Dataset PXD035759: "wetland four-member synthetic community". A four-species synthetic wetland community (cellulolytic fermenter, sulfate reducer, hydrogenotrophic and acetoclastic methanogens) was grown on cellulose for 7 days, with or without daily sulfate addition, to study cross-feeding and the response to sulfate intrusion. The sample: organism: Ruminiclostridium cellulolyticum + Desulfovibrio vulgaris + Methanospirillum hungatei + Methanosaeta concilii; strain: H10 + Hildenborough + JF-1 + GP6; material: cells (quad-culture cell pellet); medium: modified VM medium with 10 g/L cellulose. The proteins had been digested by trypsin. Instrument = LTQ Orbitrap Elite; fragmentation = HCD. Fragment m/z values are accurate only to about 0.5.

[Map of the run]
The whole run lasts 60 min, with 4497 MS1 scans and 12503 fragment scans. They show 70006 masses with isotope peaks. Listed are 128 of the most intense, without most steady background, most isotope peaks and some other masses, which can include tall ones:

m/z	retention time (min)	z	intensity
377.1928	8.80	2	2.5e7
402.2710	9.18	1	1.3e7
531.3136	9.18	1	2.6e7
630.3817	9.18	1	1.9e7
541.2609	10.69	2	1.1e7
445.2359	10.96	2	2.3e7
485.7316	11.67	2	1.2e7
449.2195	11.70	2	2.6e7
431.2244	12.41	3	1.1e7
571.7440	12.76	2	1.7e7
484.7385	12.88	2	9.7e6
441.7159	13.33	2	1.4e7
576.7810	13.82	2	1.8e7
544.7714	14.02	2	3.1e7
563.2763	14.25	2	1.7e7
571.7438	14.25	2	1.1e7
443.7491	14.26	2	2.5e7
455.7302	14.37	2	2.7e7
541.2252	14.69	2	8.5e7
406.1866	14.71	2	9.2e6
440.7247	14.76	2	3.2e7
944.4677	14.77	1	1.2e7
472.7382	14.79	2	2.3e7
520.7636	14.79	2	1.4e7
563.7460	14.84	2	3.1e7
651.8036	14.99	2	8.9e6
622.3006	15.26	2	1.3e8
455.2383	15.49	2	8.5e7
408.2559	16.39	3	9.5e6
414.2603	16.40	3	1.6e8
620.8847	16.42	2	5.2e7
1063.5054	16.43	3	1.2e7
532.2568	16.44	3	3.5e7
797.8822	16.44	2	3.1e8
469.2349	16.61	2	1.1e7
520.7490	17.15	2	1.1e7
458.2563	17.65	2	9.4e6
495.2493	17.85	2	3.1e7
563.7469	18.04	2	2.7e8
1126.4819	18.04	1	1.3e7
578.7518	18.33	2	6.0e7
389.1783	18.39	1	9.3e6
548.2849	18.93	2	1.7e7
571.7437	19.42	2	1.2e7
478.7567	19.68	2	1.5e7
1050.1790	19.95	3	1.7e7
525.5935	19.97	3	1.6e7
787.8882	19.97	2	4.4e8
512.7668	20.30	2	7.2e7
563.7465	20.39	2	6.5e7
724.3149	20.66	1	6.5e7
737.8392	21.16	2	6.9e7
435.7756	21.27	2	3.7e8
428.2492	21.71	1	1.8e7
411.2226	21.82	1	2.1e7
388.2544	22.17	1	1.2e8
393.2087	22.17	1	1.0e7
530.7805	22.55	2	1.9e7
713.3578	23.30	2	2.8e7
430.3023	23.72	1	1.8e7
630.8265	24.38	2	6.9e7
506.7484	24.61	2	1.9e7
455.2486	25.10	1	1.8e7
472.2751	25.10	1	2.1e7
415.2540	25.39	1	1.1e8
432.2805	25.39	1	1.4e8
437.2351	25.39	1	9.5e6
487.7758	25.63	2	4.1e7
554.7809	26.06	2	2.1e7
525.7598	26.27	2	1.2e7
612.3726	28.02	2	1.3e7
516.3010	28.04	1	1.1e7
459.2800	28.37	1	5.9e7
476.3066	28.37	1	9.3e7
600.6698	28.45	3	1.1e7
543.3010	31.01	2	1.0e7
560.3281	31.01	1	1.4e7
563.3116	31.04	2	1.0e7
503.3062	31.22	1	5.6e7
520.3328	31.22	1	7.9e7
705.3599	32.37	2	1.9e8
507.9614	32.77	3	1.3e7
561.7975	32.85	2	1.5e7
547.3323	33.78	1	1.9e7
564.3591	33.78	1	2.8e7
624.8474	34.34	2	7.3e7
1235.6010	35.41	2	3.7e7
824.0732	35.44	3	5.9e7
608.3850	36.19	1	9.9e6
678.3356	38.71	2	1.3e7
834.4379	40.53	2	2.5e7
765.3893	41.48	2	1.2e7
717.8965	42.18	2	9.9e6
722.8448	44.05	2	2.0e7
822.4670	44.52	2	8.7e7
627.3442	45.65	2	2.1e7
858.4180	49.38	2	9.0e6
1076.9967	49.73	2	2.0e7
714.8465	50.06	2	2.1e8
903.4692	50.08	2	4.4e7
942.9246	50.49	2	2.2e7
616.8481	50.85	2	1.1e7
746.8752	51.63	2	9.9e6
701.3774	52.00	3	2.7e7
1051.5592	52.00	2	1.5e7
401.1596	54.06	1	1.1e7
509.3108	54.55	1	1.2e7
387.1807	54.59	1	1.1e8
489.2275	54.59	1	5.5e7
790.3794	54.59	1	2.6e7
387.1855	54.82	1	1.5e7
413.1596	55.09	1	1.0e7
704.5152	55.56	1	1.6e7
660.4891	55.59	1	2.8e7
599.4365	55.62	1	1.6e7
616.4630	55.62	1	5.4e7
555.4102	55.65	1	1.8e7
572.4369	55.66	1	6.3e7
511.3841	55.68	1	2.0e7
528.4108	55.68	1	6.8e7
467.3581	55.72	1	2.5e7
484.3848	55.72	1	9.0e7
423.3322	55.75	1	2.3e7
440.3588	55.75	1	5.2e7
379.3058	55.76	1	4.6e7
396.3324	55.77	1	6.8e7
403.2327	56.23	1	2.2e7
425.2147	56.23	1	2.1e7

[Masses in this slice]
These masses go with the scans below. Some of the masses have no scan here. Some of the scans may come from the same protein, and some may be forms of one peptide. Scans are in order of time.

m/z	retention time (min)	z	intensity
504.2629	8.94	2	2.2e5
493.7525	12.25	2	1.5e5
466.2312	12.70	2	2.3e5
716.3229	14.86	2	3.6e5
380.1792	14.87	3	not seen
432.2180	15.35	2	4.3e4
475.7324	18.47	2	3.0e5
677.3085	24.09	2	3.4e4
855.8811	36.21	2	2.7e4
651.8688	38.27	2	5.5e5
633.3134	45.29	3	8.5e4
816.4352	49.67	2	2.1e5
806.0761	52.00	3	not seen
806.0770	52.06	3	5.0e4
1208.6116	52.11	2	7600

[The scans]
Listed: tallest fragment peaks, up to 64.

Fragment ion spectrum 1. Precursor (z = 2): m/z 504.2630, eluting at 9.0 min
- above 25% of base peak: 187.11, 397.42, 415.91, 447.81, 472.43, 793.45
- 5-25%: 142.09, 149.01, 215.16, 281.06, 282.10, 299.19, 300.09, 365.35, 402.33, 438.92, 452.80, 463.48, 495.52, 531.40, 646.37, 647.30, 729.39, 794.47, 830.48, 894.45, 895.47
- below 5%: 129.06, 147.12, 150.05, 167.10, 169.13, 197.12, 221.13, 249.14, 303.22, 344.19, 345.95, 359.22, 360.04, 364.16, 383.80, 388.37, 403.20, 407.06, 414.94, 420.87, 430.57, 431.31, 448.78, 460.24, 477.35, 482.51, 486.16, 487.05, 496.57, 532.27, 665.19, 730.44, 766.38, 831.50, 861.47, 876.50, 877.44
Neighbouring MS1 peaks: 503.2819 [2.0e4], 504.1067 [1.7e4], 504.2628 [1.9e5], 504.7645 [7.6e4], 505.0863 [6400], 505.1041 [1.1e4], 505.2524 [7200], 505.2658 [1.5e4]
Likeliest peptide: ITM[Oxidation]DEVRK
Match confidence: confident
From: Large ribosomal subunit protein uL11 (rplK, B8I5B5)
Marked peaks:
y7++	447.81
y6++	397.42
y6	793.45
a2	187.11
y5	646.37
p-H2O++	495.52
y7	894.45
b2	215.16
y7-H2O++	438.92
y6 13C	794.47
y4	531.40
y5 13C	647.30
y3	402.33
y7 13C	895.47
y2	303.22
y1	147.12
b3-H2O	344.19
y7-H2O	876.50
b2-H2O	197.12
y4 13C	532.27
y1-H2O	129.06
b4	477.35
b7	861.47

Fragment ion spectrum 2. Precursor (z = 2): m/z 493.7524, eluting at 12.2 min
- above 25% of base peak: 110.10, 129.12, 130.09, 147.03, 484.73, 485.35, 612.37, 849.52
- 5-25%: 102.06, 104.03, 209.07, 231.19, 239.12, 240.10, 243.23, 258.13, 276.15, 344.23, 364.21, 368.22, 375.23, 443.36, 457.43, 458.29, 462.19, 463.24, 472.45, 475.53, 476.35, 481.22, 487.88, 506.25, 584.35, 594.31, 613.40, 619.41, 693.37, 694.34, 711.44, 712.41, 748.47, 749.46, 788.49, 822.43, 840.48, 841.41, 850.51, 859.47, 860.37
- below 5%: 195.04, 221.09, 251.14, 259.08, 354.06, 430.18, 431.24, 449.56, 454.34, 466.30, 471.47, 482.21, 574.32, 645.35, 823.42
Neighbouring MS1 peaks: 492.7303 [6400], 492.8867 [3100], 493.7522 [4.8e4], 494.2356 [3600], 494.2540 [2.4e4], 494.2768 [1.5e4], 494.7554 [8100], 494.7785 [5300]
Likeliest peptide: HTEIMVEK
Match confidence: confident
From: DNA-directed RNA polymerase subunit alpha (rpoA, B8I808)
Marked peaks:
p-H2O++	484.73
y1	147.03
y1-H2O	129.12
y7	849.52
b5	612.37
b2	239.12
y2-H2O	258.13
b6	711.44
y2	276.15
y6	748.47
b4	481.22
b7	840.48
y7 13C	850.51
b7-H2O	822.43
b6-H2O	693.37
b4-H2O	463.24
y4	506.25
y3	375.23
b3	368.22
b5-H2O	594.31
b5 13C	613.40
y6 13C	749.46
a5	584.35
b6-H2O 13C	694.34
b7 13C	841.41
b6 13C	712.41
Imm-M	104.03
y5	619.41
b4 13C	482.21
b7-H2O 13C	823.42
b2-H2O	221.09

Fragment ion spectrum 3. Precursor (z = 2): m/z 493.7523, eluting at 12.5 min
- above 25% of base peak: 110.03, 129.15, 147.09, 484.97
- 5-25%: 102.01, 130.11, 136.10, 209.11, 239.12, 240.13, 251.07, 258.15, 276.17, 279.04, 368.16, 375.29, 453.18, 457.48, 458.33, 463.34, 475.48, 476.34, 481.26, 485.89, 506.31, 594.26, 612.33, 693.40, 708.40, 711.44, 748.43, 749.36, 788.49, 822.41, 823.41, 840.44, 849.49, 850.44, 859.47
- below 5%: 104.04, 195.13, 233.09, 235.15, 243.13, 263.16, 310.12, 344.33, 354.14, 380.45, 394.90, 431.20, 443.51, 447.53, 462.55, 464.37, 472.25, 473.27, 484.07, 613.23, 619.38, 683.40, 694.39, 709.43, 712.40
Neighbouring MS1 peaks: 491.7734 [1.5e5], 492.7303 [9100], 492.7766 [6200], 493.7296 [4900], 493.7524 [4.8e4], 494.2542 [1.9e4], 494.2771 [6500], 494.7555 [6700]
The same precursor as scan 2 and at about the same time. Recurring here: that scan's b7, y1, y2, y3, y4, y5, y6 and y7.
Likeliest peptide: HTEIMVEK
Match confidence: confident
From: DNA-directed RNA polymerase subunit alpha (rpoA, B8I808)
Marked peaks:
p-H2O++	484.97
y1	147.09
y1-H2O	129.15
y7	849.49
y2-H2O	258.15
b5	612.33
b2	239.12
b6	711.44
y4	506.31
y2	276.17
b4	481.26
y6	748.43
y7 13C	850.44
b6-H2O	693.40
y3	375.29
b7-H2O	822.41
b3	368.16
b4-H2O	463.34
b5-H2O	594.26
b7	840.44
y6 13C	749.36
Imm-M	104.04
b6 13C	712.40
y5	619.38
b5 13C	613.23
b6-H2O 13C	694.39
a6	683.40

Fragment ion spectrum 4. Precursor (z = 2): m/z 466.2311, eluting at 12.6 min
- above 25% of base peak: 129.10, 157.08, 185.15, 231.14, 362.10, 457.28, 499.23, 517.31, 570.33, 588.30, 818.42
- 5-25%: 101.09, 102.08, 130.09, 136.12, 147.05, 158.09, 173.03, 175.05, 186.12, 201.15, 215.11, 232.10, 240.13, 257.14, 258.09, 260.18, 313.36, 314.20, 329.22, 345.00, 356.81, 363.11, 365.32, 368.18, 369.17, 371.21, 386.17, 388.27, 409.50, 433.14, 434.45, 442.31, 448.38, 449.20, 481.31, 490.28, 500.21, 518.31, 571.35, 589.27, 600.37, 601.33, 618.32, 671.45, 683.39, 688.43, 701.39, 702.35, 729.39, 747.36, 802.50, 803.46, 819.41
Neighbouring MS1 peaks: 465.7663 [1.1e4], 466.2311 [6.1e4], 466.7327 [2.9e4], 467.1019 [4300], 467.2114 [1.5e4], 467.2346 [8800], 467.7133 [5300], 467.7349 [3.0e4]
Likeliest peptide: IAEQKMPD
Match confidence: confident
From: Large ribosomal subunit protein uL11 (rplK, B8I5B5)
Marked peaks:
y2	231.14
a2	157.08
b2	185.15
p-H2O++	457.28
y7	818.42
b5	570.33
y3	362.10
b6	701.39
y6	747.36
y4	490.28
y5	618.32
y7 13C	819.41
y6-H2O	729.39
b6 13C	702.35
b6-H2O	683.39
b5 13C	571.35
b3	314.20
y5-NH3	601.33
y5-H2O	600.37
b4	442.31

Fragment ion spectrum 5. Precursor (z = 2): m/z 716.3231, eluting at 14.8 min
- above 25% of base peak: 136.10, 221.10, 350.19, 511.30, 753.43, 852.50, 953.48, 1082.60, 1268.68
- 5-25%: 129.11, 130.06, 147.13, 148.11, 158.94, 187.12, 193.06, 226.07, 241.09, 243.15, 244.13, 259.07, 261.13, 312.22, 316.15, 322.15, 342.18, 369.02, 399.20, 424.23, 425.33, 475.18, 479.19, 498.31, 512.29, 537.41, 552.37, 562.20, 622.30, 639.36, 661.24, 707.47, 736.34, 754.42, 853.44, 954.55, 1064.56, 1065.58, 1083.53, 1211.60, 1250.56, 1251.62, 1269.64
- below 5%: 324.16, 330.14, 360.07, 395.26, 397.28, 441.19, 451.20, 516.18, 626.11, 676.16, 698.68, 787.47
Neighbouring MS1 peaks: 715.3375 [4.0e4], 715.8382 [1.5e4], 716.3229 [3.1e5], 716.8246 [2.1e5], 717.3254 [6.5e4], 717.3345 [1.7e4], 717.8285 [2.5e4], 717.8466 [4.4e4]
Likeliest peptide: YGEETVNQSYNK
Match confidence: confident
From: Transcriptional regulator, MerR family (Ccel_1781, B8I2Y9)
Marked peaks:
y6	753.43
b2	221.10
y8	953.48
y9	1082.60
y4	511.30
y7	852.50
y11	1268.68
b3	350.19
y2	261.13
y8 13C	954.55
y6 13C	754.42
y3	424.23
y5	639.36
y1-H2O	129.11
y11 13C	1269.64
y9 13C	1083.53
y2-H2O	243.15
b4	479.19
a2	193.06
y1	147.13
y10	1211.60
y4 13C	512.29
y6-NH3	736.34
y5-NH3	622.30
y7 13C	853.44
p-H2O++	707.47
b5-H2O	562.20
b6-H2O	661.24
a3	322.15
y11-H2O	1250.56
y3 13C	425.33
y9-H2O	1064.56
a5	552.37
a4	451.20

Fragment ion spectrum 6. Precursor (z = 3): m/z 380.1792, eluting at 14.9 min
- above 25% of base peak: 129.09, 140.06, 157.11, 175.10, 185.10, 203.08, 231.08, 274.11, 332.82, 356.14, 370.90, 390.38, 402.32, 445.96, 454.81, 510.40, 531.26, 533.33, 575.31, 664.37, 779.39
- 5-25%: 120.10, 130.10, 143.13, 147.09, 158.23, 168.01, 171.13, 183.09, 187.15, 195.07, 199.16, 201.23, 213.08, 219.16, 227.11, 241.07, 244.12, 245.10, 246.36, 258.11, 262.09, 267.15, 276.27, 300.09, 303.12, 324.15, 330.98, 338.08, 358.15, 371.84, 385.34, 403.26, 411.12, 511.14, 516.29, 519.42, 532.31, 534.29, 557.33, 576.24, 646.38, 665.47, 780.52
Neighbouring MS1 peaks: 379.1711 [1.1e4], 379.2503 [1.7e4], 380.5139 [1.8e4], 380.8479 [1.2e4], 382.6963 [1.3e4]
Likeliest peptide: TEEDMMKVR
Match confidence: confident
From: DNA-directed RNA polymerase subunit alpha (rpoA, B8I808)
Marked peaks:
y4	533.33
y3	402.32
y1	175.10
y1-H2O	157.11
y5	664.37
a2	203.08
y6	779.39
y2	274.11
y5++	332.82
y6++	390.38
b2	231.08
y7++	454.81
y4 13C	534.29
y3 13C	403.26
y4++	267.15
b2-H2O	213.08
y8++	519.42
y6 13C	780.52
y5 13C	665.47

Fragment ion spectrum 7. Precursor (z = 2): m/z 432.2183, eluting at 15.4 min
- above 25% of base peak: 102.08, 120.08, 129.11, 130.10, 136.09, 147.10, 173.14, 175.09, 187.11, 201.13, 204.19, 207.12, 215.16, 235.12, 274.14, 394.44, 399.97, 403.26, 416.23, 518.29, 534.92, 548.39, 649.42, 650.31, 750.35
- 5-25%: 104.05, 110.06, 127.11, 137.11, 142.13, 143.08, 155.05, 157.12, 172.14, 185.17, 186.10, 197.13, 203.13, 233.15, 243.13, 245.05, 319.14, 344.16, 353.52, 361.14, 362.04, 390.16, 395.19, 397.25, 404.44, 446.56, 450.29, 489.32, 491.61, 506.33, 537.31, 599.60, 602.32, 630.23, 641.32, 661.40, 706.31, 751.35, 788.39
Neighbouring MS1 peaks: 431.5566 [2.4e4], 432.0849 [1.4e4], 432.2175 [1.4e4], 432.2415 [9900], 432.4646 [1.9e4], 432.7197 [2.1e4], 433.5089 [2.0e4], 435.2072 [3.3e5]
Compared with scan 1, this peptide measures about 144.09 Da lighter. Shared peaks include that scan's b2. Shifted by that mass: that scan's y6 to 649.42 (y5 here), y7 to 750.35 (y6 here).
Likeliest peptide: ITMDEVR
Match confidence: confident
From: Large ribosomal subunit protein uL11 (rplK, B8I5B5)
Marked peaks:
y5	649.42
y6	750.35
y4	518.29
a2	187.11
y3	403.26
b2	215.16
y5 13C	650.31
y2	274.14
y1	175.09
b2-H2O	197.13
y6 13C	751.35
y3 13C	404.44
y1-H2O	157.12
Imm-M	104.05

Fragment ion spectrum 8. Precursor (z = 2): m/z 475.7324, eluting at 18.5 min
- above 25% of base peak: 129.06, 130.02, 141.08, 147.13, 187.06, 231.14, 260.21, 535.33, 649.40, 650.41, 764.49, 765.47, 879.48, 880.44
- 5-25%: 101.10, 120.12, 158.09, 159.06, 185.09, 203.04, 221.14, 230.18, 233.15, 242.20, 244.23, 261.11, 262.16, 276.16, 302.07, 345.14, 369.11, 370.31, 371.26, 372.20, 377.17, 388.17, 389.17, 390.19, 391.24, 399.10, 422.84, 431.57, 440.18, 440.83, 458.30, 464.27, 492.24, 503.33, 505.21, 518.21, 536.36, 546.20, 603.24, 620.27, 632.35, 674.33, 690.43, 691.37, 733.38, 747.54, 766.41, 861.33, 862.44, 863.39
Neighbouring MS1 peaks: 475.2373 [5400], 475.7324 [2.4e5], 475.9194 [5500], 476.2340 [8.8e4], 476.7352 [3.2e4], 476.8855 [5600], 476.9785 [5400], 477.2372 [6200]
Likeliest peptide: ADDNFQIK
Match confidence: confident
From: Extracellular solute-binding protein family 1 (Ccel_0145, B8I4H9)
Marked peaks:
y7	879.48
y6	764.49
y5	649.40
y1	147.13
y4	535.33
y7 13C	880.44
y2	260.21
b2	187.06
y6 13C	765.47
y5 13C	650.41
y1-H2O	129.06
y3 or a4	388.17
y3-NH3	371.26
b3	302.07
y7++	440.18
a2	159.06
Imm-F	120.12
y3-H2O	370.31
y7-NH3	862.44
y4 13C	536.36
b4-NH3	399.10
y5-NH3	632.35
y2-H2O	242.20
b5-NH3	546.20
y7-H2O	861.33
y7-NH3 13C	863.39
b6-NH3	674.33
y3-NH3 13C	372.20

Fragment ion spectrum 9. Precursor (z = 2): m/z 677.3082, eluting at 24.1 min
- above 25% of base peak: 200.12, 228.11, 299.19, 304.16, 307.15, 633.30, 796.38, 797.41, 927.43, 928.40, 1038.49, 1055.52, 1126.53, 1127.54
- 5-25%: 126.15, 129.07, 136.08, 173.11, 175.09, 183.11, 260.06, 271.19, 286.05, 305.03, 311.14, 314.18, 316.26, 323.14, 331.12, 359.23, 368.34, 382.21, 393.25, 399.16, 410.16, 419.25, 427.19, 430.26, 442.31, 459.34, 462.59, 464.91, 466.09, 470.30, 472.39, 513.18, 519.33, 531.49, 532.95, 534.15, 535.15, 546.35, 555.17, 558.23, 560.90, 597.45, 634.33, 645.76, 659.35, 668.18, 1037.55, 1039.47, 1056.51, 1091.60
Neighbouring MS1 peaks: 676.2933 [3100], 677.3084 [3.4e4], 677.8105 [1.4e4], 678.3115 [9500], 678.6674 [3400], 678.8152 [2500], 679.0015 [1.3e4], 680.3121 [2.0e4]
Likeliest peptide: AGVAQMYVDDER
Match confidence: confident
From: Transcriptional regulator, MerR family (Ccel_1781, B8I2Y9)
Marked peaks:
y6	796.38
y7	927.43
y2	304.16
b3	228.11
y9	1126.53
y8	1055.52
y5	633.30
y7 13C	928.40
a3	200.12
b4	299.19
y9 13C	1127.54
y6 13C	797.41
y8-NH3	1038.49
y4	534.15
b2	129.07
y3	419.25
y8 13C	1056.51
a4	271.19
y8-H2O++	519.33
y1	175.09
y8-H2O	1037.55
y8-NH3 13C	1039.47
y5 13C	634.33
b5	427.19
y4 13C	535.15
b5-NH3	410.16
Imm-Y	136.08
b6	558.23

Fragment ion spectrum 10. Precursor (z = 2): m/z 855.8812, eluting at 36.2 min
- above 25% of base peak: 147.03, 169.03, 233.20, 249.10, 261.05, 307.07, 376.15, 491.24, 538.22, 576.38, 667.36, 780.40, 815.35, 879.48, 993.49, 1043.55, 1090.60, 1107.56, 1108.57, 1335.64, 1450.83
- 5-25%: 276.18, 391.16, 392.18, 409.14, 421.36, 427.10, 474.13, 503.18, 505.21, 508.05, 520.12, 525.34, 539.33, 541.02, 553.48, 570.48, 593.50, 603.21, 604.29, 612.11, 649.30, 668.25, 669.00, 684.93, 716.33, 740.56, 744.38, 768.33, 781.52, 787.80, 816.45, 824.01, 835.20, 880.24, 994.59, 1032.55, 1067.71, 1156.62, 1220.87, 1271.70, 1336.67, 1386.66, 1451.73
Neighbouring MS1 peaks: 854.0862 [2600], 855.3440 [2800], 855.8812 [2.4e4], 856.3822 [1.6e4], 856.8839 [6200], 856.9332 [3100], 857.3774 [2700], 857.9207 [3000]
Likeliest peptide: M[Oxidation]LDDINNVIEM[Oxidation]DEK
Match confidence: confident
From: Uncharacterized protein (Ccel_0027, B8I3T8)
Marked peaks:
a2	233.20
b4	491.24
y9	1107.56
y5	667.36
y6	780.40
b2	261.05
b3	376.15
y9 13C	1108.57
y12	1450.83
b7-NH3	815.35
y11	1335.64
y8	993.49
y7	879.48
y4	538.22
y1	147.03
y6 13C	781.52
y2	276.18
y8 13C	994.59
b10-NH3	1156.62
b7-NH3 13C	816.45
y5 13C	668.25
b5	604.29
y11 13C	1336.67
y5-H2O	649.30
y12 13C	1451.73
y3	391.16

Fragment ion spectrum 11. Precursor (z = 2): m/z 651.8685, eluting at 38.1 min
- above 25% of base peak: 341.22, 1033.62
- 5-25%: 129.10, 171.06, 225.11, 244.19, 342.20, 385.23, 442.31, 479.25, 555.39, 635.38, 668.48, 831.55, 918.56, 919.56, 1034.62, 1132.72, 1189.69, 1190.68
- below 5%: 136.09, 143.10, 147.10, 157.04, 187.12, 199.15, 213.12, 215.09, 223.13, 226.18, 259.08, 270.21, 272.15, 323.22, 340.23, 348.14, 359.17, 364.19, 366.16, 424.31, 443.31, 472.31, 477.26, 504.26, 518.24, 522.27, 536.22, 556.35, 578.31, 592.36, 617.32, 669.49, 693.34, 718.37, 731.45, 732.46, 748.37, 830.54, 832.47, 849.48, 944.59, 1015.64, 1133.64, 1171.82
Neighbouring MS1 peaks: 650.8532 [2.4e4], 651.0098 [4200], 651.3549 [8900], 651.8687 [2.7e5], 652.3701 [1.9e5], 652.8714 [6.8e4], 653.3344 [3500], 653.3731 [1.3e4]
Likeliest peptide: IGVDSYIITPPK
Match confidence: confident
From: Asparagine synthetase domain-containing protein (Ccel_0984, B8I986)
Marked peaks:
y3	341.22
y9	1033.62
y11	1189.69
y4	442.31
b2	171.06
y8	918.56
y2	244.19
y11 13C	1190.68
y7	831.55
y9 13C	1034.62
y6	668.48
y5	555.39
y10	1132.72
y8 13C	919.56
y1-H2O	129.10
b4	385.23
b6	635.38
y3-H2O	323.22
b3	270.21
a2	143.10
y7 13C	832.47
y4 13C	443.31
y10 13C	1133.64
y1	147.10
y6 13C	669.49
b7	748.37
Imm-Y	136.09
y9-H2O	1015.64
b6-H2O	617.32
b5	472.31
b9-H2O	944.59
y4-H2O	424.31
y5 13C	556.35

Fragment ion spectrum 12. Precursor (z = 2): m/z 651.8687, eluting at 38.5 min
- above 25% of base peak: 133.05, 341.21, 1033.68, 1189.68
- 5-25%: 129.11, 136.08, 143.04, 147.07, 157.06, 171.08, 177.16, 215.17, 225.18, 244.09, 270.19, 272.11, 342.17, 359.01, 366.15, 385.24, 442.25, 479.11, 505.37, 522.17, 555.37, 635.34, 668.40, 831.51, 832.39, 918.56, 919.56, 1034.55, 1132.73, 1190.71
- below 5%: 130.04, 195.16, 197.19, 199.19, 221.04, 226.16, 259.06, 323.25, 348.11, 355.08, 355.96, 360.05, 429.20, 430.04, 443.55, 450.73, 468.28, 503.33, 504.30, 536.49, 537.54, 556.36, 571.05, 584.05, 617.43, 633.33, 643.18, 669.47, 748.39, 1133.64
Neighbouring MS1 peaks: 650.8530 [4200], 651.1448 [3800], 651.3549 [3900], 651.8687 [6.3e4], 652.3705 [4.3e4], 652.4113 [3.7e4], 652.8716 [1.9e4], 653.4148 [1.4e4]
Same precursor as scan 11 and at about the same time. Recurring here: scan 11's y4, y5, y6, y7, y8, y9, y10 and y11.
Likeliest peptide: IGVDSYIITPPK
Match confidence: confident
From: Asparagine synthetase domain-containing protein (Ccel_0984, B8I986)
Marked peaks:
y3	341.21
y11	1189.68
y9	1033.68
b2	171.08
y4	442.25
y11 13C	1190.71
y8	918.56
y2	244.09
y6	668.40
y7	831.51
y9 13C	1034.55
y10	1132.73
b6	635.34
y5	555.37
y1-H2O	129.11
y8 13C	919.56
b3	270.19
b4	385.24
y7 13C	832.39
Imm-Y	136.08
a2	143.04
y1	147.07
y3-H2O	323.25
y10 13C	1133.64
y6 13C	669.47
b7	748.39
b6-H2O	617.43
y5 13C	556.36

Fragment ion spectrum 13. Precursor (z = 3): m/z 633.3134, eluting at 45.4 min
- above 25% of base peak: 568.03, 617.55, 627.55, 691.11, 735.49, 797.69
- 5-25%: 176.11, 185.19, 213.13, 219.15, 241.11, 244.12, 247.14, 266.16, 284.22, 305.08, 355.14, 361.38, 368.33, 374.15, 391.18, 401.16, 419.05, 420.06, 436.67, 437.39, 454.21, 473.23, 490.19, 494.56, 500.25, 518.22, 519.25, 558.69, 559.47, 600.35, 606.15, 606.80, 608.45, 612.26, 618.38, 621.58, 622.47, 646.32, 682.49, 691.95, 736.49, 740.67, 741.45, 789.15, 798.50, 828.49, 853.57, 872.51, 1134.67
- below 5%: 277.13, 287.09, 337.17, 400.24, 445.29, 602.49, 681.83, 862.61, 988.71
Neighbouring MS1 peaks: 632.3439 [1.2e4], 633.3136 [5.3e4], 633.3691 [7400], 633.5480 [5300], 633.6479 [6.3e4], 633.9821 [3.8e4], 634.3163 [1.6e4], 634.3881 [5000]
Likeliest peptide: unidentified

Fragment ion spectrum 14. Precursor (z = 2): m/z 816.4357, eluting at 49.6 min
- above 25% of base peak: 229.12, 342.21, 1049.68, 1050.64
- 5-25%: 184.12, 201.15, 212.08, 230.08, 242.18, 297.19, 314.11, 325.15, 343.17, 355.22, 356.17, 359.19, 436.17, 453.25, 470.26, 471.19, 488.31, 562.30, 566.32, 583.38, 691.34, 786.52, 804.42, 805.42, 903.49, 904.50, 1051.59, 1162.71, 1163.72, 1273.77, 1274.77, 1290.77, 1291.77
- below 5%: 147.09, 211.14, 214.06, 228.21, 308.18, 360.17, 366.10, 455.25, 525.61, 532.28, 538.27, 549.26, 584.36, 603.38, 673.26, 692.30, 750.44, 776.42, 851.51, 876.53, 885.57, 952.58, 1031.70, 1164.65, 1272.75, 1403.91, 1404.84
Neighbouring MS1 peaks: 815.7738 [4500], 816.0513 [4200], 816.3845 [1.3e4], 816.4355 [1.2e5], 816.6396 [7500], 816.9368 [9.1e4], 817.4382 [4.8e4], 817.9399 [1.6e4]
Likeliest peptide: NNIQIPTTFDELVK
Match confidence: confident
From: Extracellular solute-binding protein family 1 (Ccel_0998, B8I9A0)
Marked peaks:
y9	1049.68
b2	229.12
y9 13C	1050.64
b3	342.21
b4	470.26
y10	1162.71
b2-NH3	212.08
y10 13C	1163.72
b4-NH3	453.25
b11 or y11-NH3	1273.77
y11	1290.77
y3	359.19
b5-NH3	566.32
y11 13C	1291.77
b3-NH3	325.15
y4	488.31
b5	583.38
a2	201.15
b4 13C	471.19
y2-H2O	228.21
y1	147.09
y8	952.58
b2-H2O	211.14
y7	851.51
y6	750.44
y9-H2O	1031.70
y11-H2O	1272.75
y12	1403.91
y3 13C	360.17
y12 13C	1404.84
b5 13C	584.36
y5	603.38

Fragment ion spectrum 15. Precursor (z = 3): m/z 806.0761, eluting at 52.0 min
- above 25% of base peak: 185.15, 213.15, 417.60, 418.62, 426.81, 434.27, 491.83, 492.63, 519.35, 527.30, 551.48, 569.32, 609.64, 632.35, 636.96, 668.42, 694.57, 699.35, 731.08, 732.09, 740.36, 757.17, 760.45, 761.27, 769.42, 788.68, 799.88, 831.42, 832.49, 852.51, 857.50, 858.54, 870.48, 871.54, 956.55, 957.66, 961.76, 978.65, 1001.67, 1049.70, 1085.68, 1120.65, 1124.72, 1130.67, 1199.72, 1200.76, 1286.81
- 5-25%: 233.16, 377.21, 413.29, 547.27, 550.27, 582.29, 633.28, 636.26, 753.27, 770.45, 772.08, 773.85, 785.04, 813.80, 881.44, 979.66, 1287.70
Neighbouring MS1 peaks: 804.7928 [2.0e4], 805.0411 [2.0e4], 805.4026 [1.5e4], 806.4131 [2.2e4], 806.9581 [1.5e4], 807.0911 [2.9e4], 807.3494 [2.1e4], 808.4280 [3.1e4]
Likeliest peptide: NRLNAVTTMESNEVYFISTVK
Match confidence: confident
From: Bacterial Pleckstrin homology domain-containing protein (Ccel_0393, B8I5W1)
Marked peaks:
y7	857.50
b13++	731.08
b6	668.42
y4	434.27
y6	694.57
b8	870.48
b5	569.32
y8	956.55
b9	1001.67
b7	769.42
y7 13C	858.54
y9	1085.68
y8 13C	957.66
b10	1130.67
b8 13C	871.54
y11	1286.81
b11++	609.64
y10	1199.72
b8-H2O	852.51
y5	547.27
y11 13C	1287.70
y13++	773.85
b7 13C	770.45

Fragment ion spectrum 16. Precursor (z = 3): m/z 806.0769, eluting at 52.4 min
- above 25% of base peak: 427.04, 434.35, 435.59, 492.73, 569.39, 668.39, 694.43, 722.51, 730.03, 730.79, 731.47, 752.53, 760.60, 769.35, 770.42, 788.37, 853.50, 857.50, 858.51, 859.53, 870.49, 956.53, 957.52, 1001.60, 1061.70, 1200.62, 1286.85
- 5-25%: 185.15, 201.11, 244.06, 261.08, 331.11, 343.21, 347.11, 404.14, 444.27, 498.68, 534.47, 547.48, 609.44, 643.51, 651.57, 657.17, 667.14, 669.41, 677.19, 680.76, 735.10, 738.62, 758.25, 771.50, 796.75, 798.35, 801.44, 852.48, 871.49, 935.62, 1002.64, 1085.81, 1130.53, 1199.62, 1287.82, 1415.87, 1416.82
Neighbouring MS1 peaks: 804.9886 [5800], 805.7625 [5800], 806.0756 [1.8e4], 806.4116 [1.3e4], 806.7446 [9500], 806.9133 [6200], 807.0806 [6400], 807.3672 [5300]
The same precursor as scan 15 and at about the same time. Recurring here: scan 15's b11++, b13++, y4, y5, y6, y7, y8 and y10.
Likeliest peptide: NRLNAVTTMESNEVYFISTVK
Match confidence: confident
From: Bacterial Pleckstrin homology domain-containing protein (Ccel_0393, B8I5W1)
Marked peaks:
y7	857.50
y8	956.53
b6	668.39
b7	769.35
y7 13C	858.51
b13++	730.79
y4	434.35
y6	694.43
b9	1001.60
b5	569.39
y8 13C	957.52
b8	870.49
b11-NH3	1200.62
y3	347.11
b6 13C	669.41
b8-H2O	852.48
b16++	935.62
b9 13C	1002.64
y5	547.48
b10	1130.53
y10	1199.62
b11++	609.44

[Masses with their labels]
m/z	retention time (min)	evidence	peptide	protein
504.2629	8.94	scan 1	ITM[Oxidation]DEVRK	rplK
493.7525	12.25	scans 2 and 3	HTEIMVEK	rpoA
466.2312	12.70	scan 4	IAEQKMPD	rplK
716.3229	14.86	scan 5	YGEETVNQSYNK	Transcriptional regulator, MerR family (B8I2Y9)
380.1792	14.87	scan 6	TEEDMMKVR	rpoA
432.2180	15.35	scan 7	ITMDEVR	rplK
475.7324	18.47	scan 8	ADDNFQIK	Extracellular solute-binding protein family 1 (B8I4H9)
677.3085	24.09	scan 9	AGVAQMYVDDER	Transcriptional regulator, MerR family (B8I2Y9)
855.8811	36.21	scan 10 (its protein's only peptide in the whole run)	M[Oxidation]LDDINNVIEM[Oxidation]DEK	Uncharacterized protein (B8I3T8) (rests on one peptide)
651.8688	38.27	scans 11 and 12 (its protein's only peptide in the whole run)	IGVDSYIITPPK	Asparagine synthetase domain-containing protein (B8I986) (rests on one peptide)
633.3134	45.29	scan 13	no label	-
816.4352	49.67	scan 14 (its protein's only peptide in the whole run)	NNIQIPTTFDELVK	Extracellular solute-binding protein family 1 (B8I9A0) (rests on one peptide)
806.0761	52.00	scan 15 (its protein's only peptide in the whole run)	NRLNAVTTMESNEVYFISTVK	Bacterial Pleckstrin homology domain-containing protein (B8I5W1) (rests on one peptide)
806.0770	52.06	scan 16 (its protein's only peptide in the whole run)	NRLNAVTTMESNEVYFISTVK	Bacterial Pleckstrin homology domain-containing protein (B8I5W1) (rests on one peptide)
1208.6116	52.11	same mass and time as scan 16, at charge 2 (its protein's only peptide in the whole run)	NRLNAVTTMESNEVYFISTVK	Bacterial Pleckstrin homology domain-containing protein (B8I5W1) (rests on one peptide)

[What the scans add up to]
- Scans 1, 4 and 7: 3 peptides of Large ribosomal subunit protein uL11 (rplK, B8I5B5). These scans cover residues 100-115 of its 141 residues.
- Scans 2, 3 and 6: 2 peptides of DNA-directed RNA polymerase subunit alpha (rpoA, B8I808). These scans cover residues 233-240 and 281-289 of its 315 residues.
- Scans 5 and 9: 2 peptides of Transcriptional regulator, MerR family (Ccel_1781, B8I2Y9). These scans cover residues 143-154 and 215-226 of its 254 residues.